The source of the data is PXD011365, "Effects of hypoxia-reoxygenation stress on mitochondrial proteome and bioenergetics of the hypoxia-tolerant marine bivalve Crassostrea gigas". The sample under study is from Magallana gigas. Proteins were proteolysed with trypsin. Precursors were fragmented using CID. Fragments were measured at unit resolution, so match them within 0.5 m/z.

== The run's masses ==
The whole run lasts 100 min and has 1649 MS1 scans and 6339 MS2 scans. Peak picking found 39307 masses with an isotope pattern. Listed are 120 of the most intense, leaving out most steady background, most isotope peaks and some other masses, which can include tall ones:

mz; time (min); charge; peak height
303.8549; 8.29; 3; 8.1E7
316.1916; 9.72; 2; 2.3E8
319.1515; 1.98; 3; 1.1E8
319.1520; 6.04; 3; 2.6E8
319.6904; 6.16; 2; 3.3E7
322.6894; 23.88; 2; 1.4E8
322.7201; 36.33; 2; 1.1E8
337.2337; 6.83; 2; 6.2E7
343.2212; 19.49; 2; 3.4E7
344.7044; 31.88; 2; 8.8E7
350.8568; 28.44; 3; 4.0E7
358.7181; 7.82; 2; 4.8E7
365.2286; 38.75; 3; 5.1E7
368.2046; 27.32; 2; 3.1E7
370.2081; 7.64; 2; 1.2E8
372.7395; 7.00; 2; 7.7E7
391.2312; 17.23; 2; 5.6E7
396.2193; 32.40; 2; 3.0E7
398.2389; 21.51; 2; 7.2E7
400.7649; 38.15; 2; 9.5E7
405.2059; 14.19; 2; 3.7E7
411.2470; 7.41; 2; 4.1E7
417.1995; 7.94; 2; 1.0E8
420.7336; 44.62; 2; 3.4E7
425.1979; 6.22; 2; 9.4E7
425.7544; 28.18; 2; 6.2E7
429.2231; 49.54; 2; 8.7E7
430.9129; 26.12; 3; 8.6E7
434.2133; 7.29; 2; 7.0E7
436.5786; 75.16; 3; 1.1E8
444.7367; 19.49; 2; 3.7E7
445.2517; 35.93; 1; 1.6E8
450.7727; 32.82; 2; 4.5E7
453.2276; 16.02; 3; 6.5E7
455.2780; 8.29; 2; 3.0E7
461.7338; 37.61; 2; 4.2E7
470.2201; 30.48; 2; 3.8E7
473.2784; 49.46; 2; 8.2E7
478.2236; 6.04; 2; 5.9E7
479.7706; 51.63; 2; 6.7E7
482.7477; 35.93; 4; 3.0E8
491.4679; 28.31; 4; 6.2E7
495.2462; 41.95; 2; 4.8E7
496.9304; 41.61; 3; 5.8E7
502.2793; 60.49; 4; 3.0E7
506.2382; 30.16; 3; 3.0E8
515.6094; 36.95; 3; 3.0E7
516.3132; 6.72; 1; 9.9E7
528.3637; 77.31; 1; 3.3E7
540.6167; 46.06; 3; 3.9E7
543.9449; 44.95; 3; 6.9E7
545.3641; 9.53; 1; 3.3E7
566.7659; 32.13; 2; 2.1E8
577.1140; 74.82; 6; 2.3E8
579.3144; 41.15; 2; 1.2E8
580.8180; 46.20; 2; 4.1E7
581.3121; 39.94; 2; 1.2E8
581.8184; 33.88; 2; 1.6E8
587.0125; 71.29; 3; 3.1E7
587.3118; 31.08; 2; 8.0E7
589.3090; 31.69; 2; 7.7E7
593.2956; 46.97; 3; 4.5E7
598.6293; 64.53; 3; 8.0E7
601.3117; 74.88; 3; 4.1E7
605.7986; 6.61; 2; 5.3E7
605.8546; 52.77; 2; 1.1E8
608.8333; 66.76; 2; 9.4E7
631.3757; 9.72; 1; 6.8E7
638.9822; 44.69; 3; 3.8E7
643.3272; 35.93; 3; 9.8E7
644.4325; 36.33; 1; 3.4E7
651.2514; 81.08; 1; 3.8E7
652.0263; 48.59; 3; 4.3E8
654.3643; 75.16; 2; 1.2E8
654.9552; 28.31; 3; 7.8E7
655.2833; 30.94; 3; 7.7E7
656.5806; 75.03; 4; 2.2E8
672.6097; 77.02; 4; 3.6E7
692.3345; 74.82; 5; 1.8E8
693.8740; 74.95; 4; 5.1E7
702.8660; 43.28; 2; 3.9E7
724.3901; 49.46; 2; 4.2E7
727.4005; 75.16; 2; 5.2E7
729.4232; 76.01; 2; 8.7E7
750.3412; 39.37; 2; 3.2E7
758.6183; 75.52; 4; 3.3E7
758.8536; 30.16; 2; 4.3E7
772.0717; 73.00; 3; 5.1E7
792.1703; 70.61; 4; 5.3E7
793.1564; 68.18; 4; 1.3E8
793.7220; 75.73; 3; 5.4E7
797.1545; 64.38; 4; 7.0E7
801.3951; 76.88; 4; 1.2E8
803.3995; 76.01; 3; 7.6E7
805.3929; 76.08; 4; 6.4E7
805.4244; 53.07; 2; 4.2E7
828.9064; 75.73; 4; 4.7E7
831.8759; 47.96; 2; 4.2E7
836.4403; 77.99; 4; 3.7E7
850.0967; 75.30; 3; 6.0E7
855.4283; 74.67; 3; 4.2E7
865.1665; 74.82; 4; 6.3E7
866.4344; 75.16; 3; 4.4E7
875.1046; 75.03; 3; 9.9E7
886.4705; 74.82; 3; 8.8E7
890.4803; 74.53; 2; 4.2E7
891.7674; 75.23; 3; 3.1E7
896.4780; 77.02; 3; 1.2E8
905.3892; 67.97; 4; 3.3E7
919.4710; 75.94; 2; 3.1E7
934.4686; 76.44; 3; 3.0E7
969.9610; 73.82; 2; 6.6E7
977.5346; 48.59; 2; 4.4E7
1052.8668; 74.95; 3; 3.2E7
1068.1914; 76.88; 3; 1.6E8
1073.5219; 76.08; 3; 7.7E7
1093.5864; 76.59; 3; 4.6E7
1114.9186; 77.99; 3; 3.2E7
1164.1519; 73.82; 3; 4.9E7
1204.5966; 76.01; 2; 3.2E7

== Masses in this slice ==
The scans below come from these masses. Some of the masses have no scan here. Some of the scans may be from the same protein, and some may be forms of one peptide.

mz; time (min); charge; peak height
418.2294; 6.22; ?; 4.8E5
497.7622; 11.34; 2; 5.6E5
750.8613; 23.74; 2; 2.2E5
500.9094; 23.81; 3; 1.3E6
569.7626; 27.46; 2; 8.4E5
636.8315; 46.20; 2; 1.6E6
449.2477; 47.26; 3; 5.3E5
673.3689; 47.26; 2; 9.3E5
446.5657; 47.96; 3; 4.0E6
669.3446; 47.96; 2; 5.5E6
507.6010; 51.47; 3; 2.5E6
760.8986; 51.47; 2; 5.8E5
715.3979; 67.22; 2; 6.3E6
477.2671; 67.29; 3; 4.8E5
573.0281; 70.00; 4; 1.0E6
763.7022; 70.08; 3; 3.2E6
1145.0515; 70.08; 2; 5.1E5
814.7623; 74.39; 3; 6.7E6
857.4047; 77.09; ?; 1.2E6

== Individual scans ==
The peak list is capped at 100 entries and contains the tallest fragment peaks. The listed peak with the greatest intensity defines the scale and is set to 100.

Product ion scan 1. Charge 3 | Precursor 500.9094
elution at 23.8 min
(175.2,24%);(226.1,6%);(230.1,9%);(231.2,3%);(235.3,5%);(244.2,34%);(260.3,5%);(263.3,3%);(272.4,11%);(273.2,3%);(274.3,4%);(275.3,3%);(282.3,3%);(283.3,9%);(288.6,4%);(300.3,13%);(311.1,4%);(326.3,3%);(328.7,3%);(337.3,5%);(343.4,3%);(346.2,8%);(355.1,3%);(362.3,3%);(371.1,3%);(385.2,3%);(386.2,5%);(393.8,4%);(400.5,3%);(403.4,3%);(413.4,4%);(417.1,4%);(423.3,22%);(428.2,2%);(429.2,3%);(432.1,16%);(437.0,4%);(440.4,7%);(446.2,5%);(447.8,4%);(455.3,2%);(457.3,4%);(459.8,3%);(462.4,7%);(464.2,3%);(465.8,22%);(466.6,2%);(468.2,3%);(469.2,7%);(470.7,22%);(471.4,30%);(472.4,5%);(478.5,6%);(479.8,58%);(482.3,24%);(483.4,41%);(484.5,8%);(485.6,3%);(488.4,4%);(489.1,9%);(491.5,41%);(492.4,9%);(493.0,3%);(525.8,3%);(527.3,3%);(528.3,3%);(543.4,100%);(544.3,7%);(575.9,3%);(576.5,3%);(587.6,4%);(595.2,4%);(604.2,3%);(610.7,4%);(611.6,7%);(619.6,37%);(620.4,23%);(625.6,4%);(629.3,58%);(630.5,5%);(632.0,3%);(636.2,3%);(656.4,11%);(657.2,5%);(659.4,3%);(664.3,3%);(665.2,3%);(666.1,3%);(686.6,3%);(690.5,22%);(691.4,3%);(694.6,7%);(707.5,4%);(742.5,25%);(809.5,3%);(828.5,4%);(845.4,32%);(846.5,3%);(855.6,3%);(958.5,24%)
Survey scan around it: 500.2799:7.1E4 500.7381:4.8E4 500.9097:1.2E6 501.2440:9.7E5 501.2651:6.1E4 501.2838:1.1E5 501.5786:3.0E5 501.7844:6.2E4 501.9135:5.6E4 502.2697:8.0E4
Best hit: LGDKDNSDIPSDPK
Assignment confidence: secure, 99%
Assigned peaks:
- y2, 244.2
- y5++, 272.4
- b8++, 423.3
- y4-H2O, 428.2
- y4, 446.2
- b9-H2O++, 470.7
- b9++, 479.8
- y5, 543.4
- b12++, 629.3
- y6, 656.4
- y6 isotope, 657.2
- b8, 845.4
- b8 isotope, 846.5
- b9, 958.5

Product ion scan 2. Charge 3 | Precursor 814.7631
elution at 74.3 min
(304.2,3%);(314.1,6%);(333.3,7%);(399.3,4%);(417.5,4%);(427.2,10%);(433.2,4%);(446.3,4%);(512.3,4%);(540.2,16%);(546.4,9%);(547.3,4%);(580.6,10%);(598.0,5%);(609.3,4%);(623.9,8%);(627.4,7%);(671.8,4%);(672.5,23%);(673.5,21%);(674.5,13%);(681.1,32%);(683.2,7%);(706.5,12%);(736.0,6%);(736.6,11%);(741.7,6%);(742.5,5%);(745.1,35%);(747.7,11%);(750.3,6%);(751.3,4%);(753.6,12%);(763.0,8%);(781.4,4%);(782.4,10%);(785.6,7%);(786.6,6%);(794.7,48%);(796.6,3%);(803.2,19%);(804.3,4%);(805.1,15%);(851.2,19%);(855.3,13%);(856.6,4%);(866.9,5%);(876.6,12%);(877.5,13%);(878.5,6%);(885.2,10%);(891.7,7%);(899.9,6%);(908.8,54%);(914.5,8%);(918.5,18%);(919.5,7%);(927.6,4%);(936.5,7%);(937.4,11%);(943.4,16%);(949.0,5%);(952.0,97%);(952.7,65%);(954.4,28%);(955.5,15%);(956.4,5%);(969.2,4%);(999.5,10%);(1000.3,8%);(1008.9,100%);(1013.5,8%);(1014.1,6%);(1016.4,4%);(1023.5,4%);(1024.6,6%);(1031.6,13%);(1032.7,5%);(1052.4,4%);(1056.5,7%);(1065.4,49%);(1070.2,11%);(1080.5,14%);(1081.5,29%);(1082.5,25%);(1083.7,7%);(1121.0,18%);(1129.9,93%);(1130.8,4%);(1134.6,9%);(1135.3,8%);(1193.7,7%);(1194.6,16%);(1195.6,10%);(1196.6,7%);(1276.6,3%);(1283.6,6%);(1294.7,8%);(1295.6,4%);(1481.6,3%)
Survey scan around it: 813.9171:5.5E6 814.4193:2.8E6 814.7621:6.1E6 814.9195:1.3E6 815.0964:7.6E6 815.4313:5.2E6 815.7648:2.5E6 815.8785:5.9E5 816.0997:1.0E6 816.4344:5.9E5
Best hit: AIEILSDIVQNSKLDEQEIER
Assignment confidence: secure, 99%
Assigned peaks:
- b3, 314.1
- b4, 427.2
- b5, 540.2
- b6-H2O, 609.3
- y10++, 623.9
- b6, 627.4
- y11++, 681.1
- b13++, 706.5
- y12++, 745.1
- b14++, 763.0
- y13++, 794.7
- y6, 803.2
- y6 isotope, 804.3
- y14++, 851.2
- b8, 855.3
- b16++, 885.2
- y15++, 908.8
- b9-H2O, 936.5
- b17++, 949.0
- y16++, 952.0
- b9, 954.4
- b9 isotope, 955.5
- y17-H2O++, 999.5
- y17++, 1008.9
- y18++, 1065.4
- b19++, 1070.2
- y19-NH3++ or y19-H2O++, 1121.0
- y19++, 1129.9
- b20++, 1134.6
- b12, 1283.6

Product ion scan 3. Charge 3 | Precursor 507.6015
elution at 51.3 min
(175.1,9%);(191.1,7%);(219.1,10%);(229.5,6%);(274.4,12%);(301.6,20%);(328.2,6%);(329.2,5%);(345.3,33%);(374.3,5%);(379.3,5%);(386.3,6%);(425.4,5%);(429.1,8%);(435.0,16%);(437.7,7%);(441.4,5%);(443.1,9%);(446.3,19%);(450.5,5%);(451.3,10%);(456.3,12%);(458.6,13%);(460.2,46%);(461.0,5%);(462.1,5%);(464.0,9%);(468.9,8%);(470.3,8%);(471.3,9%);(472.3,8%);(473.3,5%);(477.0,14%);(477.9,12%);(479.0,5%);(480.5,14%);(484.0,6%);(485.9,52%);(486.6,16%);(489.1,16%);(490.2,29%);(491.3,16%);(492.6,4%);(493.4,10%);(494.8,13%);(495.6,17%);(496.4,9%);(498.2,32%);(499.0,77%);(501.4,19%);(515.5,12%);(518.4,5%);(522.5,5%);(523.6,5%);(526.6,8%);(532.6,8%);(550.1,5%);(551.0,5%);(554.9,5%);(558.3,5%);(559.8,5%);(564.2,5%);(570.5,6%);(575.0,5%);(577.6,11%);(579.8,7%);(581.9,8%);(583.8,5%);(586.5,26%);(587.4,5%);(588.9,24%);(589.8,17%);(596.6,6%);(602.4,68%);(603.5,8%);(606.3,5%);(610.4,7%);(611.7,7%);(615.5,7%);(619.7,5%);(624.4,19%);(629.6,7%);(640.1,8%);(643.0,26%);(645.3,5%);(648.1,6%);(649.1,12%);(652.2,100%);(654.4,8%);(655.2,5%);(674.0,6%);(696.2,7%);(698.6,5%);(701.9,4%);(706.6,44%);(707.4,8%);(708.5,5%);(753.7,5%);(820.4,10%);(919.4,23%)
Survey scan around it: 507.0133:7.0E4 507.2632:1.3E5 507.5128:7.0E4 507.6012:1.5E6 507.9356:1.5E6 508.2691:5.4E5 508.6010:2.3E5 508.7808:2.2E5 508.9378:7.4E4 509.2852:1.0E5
Best hit: SMMGGKDLVSGLAVR
Assignment confidence: secure, 99%
Assigned peaks:
- y1, 175.1
- a2, 191.1
- b2, 219.1
- y2, 274.4
- y3, 345.3
- b5-H2O, 446.3
- b9-H2O++, 451.3
- b9++, 460.2
- b5, 464.0
- y5, 515.5
- y12++, 586.5
- b12++, 588.9
- y6, 602.4
- y6 isotope, 603.5
- b13++, 624.4
- y13++, 652.2
- b8, 820.4
- b9, 919.4

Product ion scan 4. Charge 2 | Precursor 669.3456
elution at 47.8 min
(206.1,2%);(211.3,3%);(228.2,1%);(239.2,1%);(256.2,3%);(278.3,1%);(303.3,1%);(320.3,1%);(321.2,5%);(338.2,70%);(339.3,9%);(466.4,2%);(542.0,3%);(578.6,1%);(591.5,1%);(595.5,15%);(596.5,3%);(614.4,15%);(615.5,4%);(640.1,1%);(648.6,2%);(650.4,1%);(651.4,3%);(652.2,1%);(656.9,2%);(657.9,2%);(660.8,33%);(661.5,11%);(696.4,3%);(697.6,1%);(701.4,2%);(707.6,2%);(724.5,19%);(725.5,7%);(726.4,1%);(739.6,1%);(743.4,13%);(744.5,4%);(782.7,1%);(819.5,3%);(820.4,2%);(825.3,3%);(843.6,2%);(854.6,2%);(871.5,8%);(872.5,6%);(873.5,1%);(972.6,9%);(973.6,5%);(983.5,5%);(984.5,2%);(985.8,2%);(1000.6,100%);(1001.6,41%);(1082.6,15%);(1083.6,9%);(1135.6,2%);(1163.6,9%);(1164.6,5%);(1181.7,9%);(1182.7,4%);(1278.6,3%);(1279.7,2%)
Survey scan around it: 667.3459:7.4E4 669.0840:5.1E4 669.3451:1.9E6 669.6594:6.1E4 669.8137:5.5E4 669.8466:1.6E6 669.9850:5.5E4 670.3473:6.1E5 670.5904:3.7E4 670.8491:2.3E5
Best hit: RVPLEEFEYR
Assignment confidence: secure, 99%
Assigned peaks:
- b2, 256.2
- y2-NH3, 321.2
- y2, 338.2
- b4, 466.4
- y8++, 542.0
- b5, 595.5
- b5 isotope, 596.5
- y4, 614.4
- y4 isotope, 615.5
- precursor-H2O++, 660.8
- a6, 696.4
- b6, 724.5
- y5, 743.4
- y5 isotope, 744.5
- b7, 871.5
- a8, 972.6
- b8-NH3, 983.5
- b8-NH3 isotope, 984.5
- b8, 1000.6
- b8 isotope, 1001.6
- y8, 1082.6
- y8 isotope, 1083.6
- b9, 1163.6
- y9, 1181.7
- y9 isotope, 1182.7

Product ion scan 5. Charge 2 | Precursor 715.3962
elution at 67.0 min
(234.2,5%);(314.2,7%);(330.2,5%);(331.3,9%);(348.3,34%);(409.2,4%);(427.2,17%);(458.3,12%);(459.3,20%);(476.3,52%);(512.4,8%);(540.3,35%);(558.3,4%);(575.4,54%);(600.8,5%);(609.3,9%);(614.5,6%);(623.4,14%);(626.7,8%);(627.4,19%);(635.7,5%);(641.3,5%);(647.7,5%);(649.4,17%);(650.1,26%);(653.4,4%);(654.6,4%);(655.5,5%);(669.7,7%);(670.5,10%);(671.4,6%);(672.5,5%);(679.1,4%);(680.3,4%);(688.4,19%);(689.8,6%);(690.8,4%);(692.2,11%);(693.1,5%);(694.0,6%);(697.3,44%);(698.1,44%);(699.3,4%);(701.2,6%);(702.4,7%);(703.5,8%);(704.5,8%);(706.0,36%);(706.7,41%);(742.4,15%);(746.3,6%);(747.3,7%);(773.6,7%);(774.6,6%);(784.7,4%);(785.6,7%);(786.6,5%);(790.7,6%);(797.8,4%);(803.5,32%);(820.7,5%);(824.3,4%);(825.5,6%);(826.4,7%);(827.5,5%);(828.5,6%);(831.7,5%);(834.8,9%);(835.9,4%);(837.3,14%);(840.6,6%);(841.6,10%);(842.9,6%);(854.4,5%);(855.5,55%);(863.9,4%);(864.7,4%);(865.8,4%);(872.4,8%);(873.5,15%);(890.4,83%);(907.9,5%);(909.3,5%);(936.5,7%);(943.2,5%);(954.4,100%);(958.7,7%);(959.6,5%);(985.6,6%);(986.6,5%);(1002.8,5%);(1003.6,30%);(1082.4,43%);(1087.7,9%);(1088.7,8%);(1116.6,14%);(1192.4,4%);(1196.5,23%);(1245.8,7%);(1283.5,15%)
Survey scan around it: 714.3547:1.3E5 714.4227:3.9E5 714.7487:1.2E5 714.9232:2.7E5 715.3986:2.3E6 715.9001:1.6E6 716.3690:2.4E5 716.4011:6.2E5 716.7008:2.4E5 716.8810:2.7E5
Relative to scan 2, this peptide measures about 1012.49 Da lighter. Recurring here: scan 2's b3, b4, b5, b6, b8, b9 and b12. Moved by the same mass, divided by the ion's charge: that scan's y19++ to 623.4 (y11++ here).
Best hit: AIEILSDIVQNSK
Assignment confidence: secure, 99%
Assigned peaks:
- y2, 234.2
- b3, 314.2
- y3-H2O, 330.2
- y3, 348.3
- b4-H2O, 409.2
- b4, 427.2
- y4-H2O, 458.3
- y4-NH3, 459.3
- y4, 476.3
- a5, 512.4
- b5, 540.3
- y5-NH3, 558.3
- y5, 575.4
- b6-H2O, 609.3
- y11++, 623.4
- b6, 627.4
- y6, 688.4
- precursor-H2O++, 706.7
- b7, 742.4
- y7, 803.5
- b8, 855.5
- y8-H2O, 872.4
- y8-NH3, 873.5
- y8, 890.4
- b9-H2O, 936.5
- b9, 954.4
- y9-H2O, 985.6
- y9, 1003.6
- b10, 1082.4
- y10, 1116.6
- b11, 1196.5
- y11, 1245.8
- b12, 1283.5

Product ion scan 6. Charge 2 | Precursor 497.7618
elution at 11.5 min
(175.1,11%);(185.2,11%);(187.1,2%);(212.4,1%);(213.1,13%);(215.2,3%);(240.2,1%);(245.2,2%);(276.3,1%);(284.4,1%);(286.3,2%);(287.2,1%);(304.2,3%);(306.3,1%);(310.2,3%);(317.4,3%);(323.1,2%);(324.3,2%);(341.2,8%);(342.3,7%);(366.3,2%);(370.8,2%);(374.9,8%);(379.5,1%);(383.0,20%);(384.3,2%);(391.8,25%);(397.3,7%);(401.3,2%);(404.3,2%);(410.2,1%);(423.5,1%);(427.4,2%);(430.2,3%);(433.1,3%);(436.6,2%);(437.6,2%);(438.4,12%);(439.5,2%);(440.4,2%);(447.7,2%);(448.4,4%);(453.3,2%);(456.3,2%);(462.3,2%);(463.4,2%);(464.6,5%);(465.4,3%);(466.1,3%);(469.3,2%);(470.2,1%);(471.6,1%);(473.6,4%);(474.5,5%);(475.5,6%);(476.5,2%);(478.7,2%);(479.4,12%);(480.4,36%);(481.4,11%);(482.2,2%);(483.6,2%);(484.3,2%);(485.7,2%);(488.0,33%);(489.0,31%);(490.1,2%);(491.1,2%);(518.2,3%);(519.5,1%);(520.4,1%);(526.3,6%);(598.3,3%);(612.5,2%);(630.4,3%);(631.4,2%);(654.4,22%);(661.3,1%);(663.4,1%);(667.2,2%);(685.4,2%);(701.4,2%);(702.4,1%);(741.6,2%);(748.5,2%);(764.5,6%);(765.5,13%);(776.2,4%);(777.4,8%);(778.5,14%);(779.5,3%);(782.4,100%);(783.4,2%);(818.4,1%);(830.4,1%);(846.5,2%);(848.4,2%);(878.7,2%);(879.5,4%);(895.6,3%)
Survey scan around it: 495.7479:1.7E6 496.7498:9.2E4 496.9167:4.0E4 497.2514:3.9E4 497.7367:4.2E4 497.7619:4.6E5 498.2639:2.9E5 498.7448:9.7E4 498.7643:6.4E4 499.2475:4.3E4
Best hit: VIQQESYK
Assignment confidence: secure, 99%
Assigned peaks:
- a2, 185.2
- b2, 213.1
- y2, 310.2
- b3-NH3, 324.3
- b3, 341.2
- y6-H2O++, 383.0
- y6++, 391.8
- y3, 397.3
- y4, 526.3
- y5, 654.4
- y6-H2O, 764.5
- y6, 782.4
- y6 isotope, 783.4
- y7, 895.6

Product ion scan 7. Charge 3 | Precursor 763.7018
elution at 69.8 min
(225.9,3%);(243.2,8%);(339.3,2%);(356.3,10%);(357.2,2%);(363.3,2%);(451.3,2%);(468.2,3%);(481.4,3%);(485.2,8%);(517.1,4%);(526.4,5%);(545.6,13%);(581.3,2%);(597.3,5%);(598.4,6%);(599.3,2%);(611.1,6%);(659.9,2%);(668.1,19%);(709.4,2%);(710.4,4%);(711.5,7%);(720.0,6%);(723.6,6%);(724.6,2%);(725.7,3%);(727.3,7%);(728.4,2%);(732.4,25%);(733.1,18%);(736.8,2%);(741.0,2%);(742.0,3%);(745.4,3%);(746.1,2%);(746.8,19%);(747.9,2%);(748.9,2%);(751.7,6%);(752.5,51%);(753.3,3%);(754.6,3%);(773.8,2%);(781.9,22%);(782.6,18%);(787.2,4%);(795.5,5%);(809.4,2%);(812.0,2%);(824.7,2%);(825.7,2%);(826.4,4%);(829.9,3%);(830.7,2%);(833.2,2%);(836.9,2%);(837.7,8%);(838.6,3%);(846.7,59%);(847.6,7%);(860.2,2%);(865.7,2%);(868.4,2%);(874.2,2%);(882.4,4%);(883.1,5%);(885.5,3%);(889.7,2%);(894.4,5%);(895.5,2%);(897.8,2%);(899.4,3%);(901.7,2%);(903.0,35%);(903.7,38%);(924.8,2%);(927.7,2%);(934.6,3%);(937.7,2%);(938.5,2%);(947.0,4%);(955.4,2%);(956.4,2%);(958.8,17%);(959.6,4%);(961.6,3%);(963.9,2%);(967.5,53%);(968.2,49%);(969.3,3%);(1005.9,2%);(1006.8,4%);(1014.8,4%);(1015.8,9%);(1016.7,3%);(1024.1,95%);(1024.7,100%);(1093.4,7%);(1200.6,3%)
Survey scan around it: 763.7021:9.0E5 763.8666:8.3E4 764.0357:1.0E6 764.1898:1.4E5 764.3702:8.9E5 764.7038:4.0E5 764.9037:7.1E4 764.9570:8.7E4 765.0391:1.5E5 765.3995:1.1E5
Best hit: NQLELEVENMGAHLNAYTSR
Assignment confidence: secure, 99%
Assigned peaks:
- b2, 243.2
- b3, 356.3
- b3 isotope, 357.2
- b4-NH3, 468.2
- b4, 485.2
- y4, 526.4
- y10++, 545.6
- b5-NH3, 581.3
- y5, 597.3
- b5, 598.4
- b5 isotope, 599.3
- y12++, 668.1
- b6-NH3, 710.4
- y6, 711.5
- b6, 727.3
- b6 isotope, 728.4
- y13++, 732.4
- y14++, 781.9
- b7-NH3, 809.4
- b7, 826.4
- y15++, 846.7
- y16++, 903.0
- b8-NH3, 938.5
- y17-H2O++ or y17-NH3++, 958.8
- y8, 961.6
- y17++, 967.5
- y18++, 1024.1
- b10, 1200.6

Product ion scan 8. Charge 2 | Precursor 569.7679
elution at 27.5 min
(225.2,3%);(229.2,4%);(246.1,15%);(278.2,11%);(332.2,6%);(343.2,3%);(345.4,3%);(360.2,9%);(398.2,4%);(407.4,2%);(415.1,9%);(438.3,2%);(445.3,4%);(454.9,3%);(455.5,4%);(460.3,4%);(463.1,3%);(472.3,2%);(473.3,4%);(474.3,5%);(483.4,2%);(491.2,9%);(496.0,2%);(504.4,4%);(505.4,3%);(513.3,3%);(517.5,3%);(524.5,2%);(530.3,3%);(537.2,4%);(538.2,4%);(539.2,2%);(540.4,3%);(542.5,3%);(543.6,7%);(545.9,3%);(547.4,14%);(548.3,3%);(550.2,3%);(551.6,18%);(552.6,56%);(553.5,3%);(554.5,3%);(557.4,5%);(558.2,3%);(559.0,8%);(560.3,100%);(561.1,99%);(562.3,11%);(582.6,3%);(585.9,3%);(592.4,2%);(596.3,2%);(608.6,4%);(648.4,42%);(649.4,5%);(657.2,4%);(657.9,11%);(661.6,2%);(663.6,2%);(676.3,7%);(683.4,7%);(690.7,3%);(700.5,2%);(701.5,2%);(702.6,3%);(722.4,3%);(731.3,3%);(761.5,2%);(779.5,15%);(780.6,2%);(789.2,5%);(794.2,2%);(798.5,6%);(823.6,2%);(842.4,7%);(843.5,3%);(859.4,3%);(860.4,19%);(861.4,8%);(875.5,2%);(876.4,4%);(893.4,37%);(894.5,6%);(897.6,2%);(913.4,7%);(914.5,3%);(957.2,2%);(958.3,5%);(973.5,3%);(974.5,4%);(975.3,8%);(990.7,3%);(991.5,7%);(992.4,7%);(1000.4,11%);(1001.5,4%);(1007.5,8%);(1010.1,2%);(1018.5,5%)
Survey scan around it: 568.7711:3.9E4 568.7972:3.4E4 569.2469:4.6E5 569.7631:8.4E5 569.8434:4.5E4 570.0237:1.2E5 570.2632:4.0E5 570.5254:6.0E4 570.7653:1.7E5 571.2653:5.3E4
Best hit: MNNMTSDVVK
Assignment confidence: probable, 90%
Assigned peaks:
- b2 or y2, 246.1
- a3, 332.2
- b3-NH3, 343.2
- y3, 345.4
- b3, 360.2
- y4, 460.3
- b4, 491.2
- y5-NH3, 530.3
- y5, 547.4
- y5 isotope, 548.3
- precursor-H2O++, 560.3
- y6, 648.4
- y6 isotope, 649.4
- y7-H2O, 761.5
- y7, 779.5
- y7 isotope, 780.6
- b7, 794.2
- y8, 893.4
- y8 isotope, 894.5
- b9-H2O, 974.5
- b9, 992.4
- y9, 1007.5

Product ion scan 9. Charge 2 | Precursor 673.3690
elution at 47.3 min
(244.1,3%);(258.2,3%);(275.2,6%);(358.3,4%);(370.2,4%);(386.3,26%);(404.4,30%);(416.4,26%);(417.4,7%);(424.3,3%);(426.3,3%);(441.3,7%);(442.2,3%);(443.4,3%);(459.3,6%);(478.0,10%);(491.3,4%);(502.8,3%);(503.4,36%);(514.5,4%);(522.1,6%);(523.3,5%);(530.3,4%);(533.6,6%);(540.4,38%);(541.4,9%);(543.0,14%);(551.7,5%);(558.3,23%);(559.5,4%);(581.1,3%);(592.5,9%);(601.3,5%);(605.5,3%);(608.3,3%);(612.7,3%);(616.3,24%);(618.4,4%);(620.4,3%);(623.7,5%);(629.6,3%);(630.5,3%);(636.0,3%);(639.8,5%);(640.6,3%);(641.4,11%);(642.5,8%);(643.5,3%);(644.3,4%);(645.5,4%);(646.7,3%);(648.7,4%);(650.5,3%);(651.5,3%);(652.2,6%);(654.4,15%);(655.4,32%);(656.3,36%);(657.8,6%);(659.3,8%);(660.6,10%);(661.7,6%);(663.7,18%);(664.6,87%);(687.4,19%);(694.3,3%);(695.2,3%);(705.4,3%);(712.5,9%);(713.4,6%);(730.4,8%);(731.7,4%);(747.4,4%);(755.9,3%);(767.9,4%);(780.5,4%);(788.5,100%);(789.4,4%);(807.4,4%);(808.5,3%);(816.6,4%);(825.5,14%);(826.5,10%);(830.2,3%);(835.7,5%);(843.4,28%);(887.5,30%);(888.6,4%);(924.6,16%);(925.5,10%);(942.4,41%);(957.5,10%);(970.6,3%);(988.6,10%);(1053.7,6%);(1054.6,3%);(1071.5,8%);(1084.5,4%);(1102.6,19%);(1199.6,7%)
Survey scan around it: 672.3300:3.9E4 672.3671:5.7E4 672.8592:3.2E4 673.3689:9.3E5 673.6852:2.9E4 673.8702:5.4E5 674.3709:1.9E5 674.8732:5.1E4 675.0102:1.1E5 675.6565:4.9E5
Best hit: SGVNTVTALVEQK
Assignment confidence: secure, 99%
Assigned peaks:
- b3, 244.1
- y2-NH3, 258.2
- y2, 275.2
- b4, 358.3
- y3, 404.4
- b5, 459.3
- y4, 503.4
- a6, 530.3
- b6-H2O, 540.4
- b6-H2O isotope, 541.4
- y10-H2O++, 543.0
- b6, 558.3
- y11-H2O++, 592.5
- y5, 616.3
- b7-H2O, 641.4
- b7, 659.3
- precursor-H2O++, 664.6
- y6, 687.4
- b8, 730.4
- y7, 788.5
- y7 isotope, 789.4
- b9-H2O, 825.5
- b9, 843.4
- y8, 887.5
- y8 isotope, 888.6
- b10-H2O, 924.6
- b10, 942.4
- y9-H2O, 970.6
- y9, 988.6
- b11, 1071.5
- y10, 1102.6
- b12, 1199.6

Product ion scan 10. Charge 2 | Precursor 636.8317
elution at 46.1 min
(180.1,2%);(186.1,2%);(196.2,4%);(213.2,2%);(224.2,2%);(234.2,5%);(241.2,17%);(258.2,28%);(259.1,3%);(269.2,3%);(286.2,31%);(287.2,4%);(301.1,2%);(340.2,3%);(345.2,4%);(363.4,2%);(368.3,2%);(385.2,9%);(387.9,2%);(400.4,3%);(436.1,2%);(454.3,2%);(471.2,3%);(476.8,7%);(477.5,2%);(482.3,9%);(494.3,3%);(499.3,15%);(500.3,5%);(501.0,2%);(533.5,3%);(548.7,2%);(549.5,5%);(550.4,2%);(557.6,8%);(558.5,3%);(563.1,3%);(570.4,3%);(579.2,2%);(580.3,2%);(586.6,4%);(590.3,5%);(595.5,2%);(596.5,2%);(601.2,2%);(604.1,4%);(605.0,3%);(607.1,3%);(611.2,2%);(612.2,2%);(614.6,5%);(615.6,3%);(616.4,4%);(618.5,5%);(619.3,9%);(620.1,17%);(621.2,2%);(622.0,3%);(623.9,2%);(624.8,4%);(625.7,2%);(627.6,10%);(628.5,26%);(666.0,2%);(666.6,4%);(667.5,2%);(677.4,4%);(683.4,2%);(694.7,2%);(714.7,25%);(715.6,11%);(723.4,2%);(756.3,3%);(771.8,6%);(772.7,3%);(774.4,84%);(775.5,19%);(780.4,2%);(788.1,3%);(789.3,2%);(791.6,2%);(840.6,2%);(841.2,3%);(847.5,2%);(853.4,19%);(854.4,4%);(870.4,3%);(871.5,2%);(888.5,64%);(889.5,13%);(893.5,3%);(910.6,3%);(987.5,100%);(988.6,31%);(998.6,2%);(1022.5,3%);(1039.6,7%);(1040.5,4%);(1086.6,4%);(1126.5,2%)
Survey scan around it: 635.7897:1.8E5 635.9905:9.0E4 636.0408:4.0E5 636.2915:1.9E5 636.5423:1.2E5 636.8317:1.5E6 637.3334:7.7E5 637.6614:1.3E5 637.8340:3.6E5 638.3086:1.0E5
Best hit: WVVNPSGGLESK
Assignment confidence: secure, 99%
Assigned peaks:
- y2, 234.2
- a2, 258.2
- b2, 286.2
- y3-H2O, 345.2
- b3, 385.2
- a4, 471.2
- b4-NH3, 482.3
- y10++, 494.3
- b4, 499.3
- b4 isotope, 500.3
- b5-NH3, 579.2
- y6, 590.3
- precursor-H2O++, 627.6
- y7, 677.4
- b6, 683.4
- b7-NH3, 723.4
- y8, 774.4
- y8 isotope, 775.5
- y9-H2O, 870.4
- y9, 888.5
- y9 isotope, 889.5
- b9-NH3, 893.5
- b9, 910.6
- y10, 987.5
- y10 isotope, 988.6
- b10-NH3, 1022.5
- b10, 1039.6
- b10 isotope, 1040.5
- y11, 1086.6

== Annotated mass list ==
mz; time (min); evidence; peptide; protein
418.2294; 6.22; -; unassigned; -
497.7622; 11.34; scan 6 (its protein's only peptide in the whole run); VIQQESYK; Eukaryotic translation initiation factor 3 subunit E (K1RAU8) (rests on one peptide)
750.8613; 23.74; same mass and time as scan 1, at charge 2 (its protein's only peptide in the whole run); LGDKDNSDIPSDPK; N-acetylphosphatidylethanolamine-hydrolyzing phospholipase D (K1PY93) (rests on one peptide)
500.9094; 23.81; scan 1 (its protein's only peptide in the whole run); LGDKDNSDIPSDPK; N-acetylphosphatidylethanolamine-hydrolyzing phospholipase D (K1PY93) (rests on one peptide)
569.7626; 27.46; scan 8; MNNMTSDVVK; Non-specific lipid-transfer protein (K1QII9)
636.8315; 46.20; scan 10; WVVNPSGGLESK; Non-specific lipid-transfer protein (K1QII9)
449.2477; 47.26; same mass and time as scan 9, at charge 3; SGVNTVTALVEQK; 60S ribosomal protein L7a (K1QL67)
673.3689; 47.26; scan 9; SGVNTVTALVEQK; 60S ribosomal protein L7a (K1QL67)
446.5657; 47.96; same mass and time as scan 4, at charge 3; RVPLEEFEYR; Mitochondrial-processing peptidase subunit beta (A0A8W8LKQ2)
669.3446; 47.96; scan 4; RVPLEEFEYR; Mitochondrial-processing peptidase subunit beta (A0A8W8LKQ2)
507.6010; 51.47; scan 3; SMMGGKDLVSGLAVR; Mitochondrial-processing peptidase subunit beta (A0A8W8LKQ2)
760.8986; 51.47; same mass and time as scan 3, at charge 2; SMMGGKDLVSGLAVR; Mitochondrial-processing peptidase subunit beta (A0A8W8LKQ2)
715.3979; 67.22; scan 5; AIEILSDIVQNSK; Mitochondrial-processing peptidase subunit beta (A0A8W8LKQ2)
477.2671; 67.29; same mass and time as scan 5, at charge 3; AIEILSDIVQNSK; Mitochondrial-processing peptidase subunit beta (A0A8W8LKQ2)
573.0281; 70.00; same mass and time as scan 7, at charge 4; NQLELEVENMGAHLNAYTSR; Mitochondrial-processing peptidase subunit beta (A0A8W8LKQ2)
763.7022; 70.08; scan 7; NQLELEVENMGAHLNAYTSR; Mitochondrial-processing peptidase subunit beta (A0A8W8LKQ2)
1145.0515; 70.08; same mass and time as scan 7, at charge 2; NQLELEVENMGAHLNAYTSR; Mitochondrial-processing peptidase subunit beta (A0A8W8LKQ2)
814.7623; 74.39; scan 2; AIEILSDIVQNSKLDEQEIER; Mitochondrial-processing peptidase subunit beta (A0A8W8LKQ2)
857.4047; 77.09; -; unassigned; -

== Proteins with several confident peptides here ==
- Scans 2, 3, 4, 5 and 7: 5 peptides of Mitochondrial-processing peptidase subunit beta (A0A8W8LKQ2, Magallana gigas). These scans cover residues 102-121, 138-158, 315-329 and 421-430 of its 478 residues.
- Scans 8 and 10: 2 peptides of Non-specific lipid-transfer protein (CGI_10023480, K1QII9, Magallana gigas). These scans cover residues 194-203 and 394-405 of its 467 residues.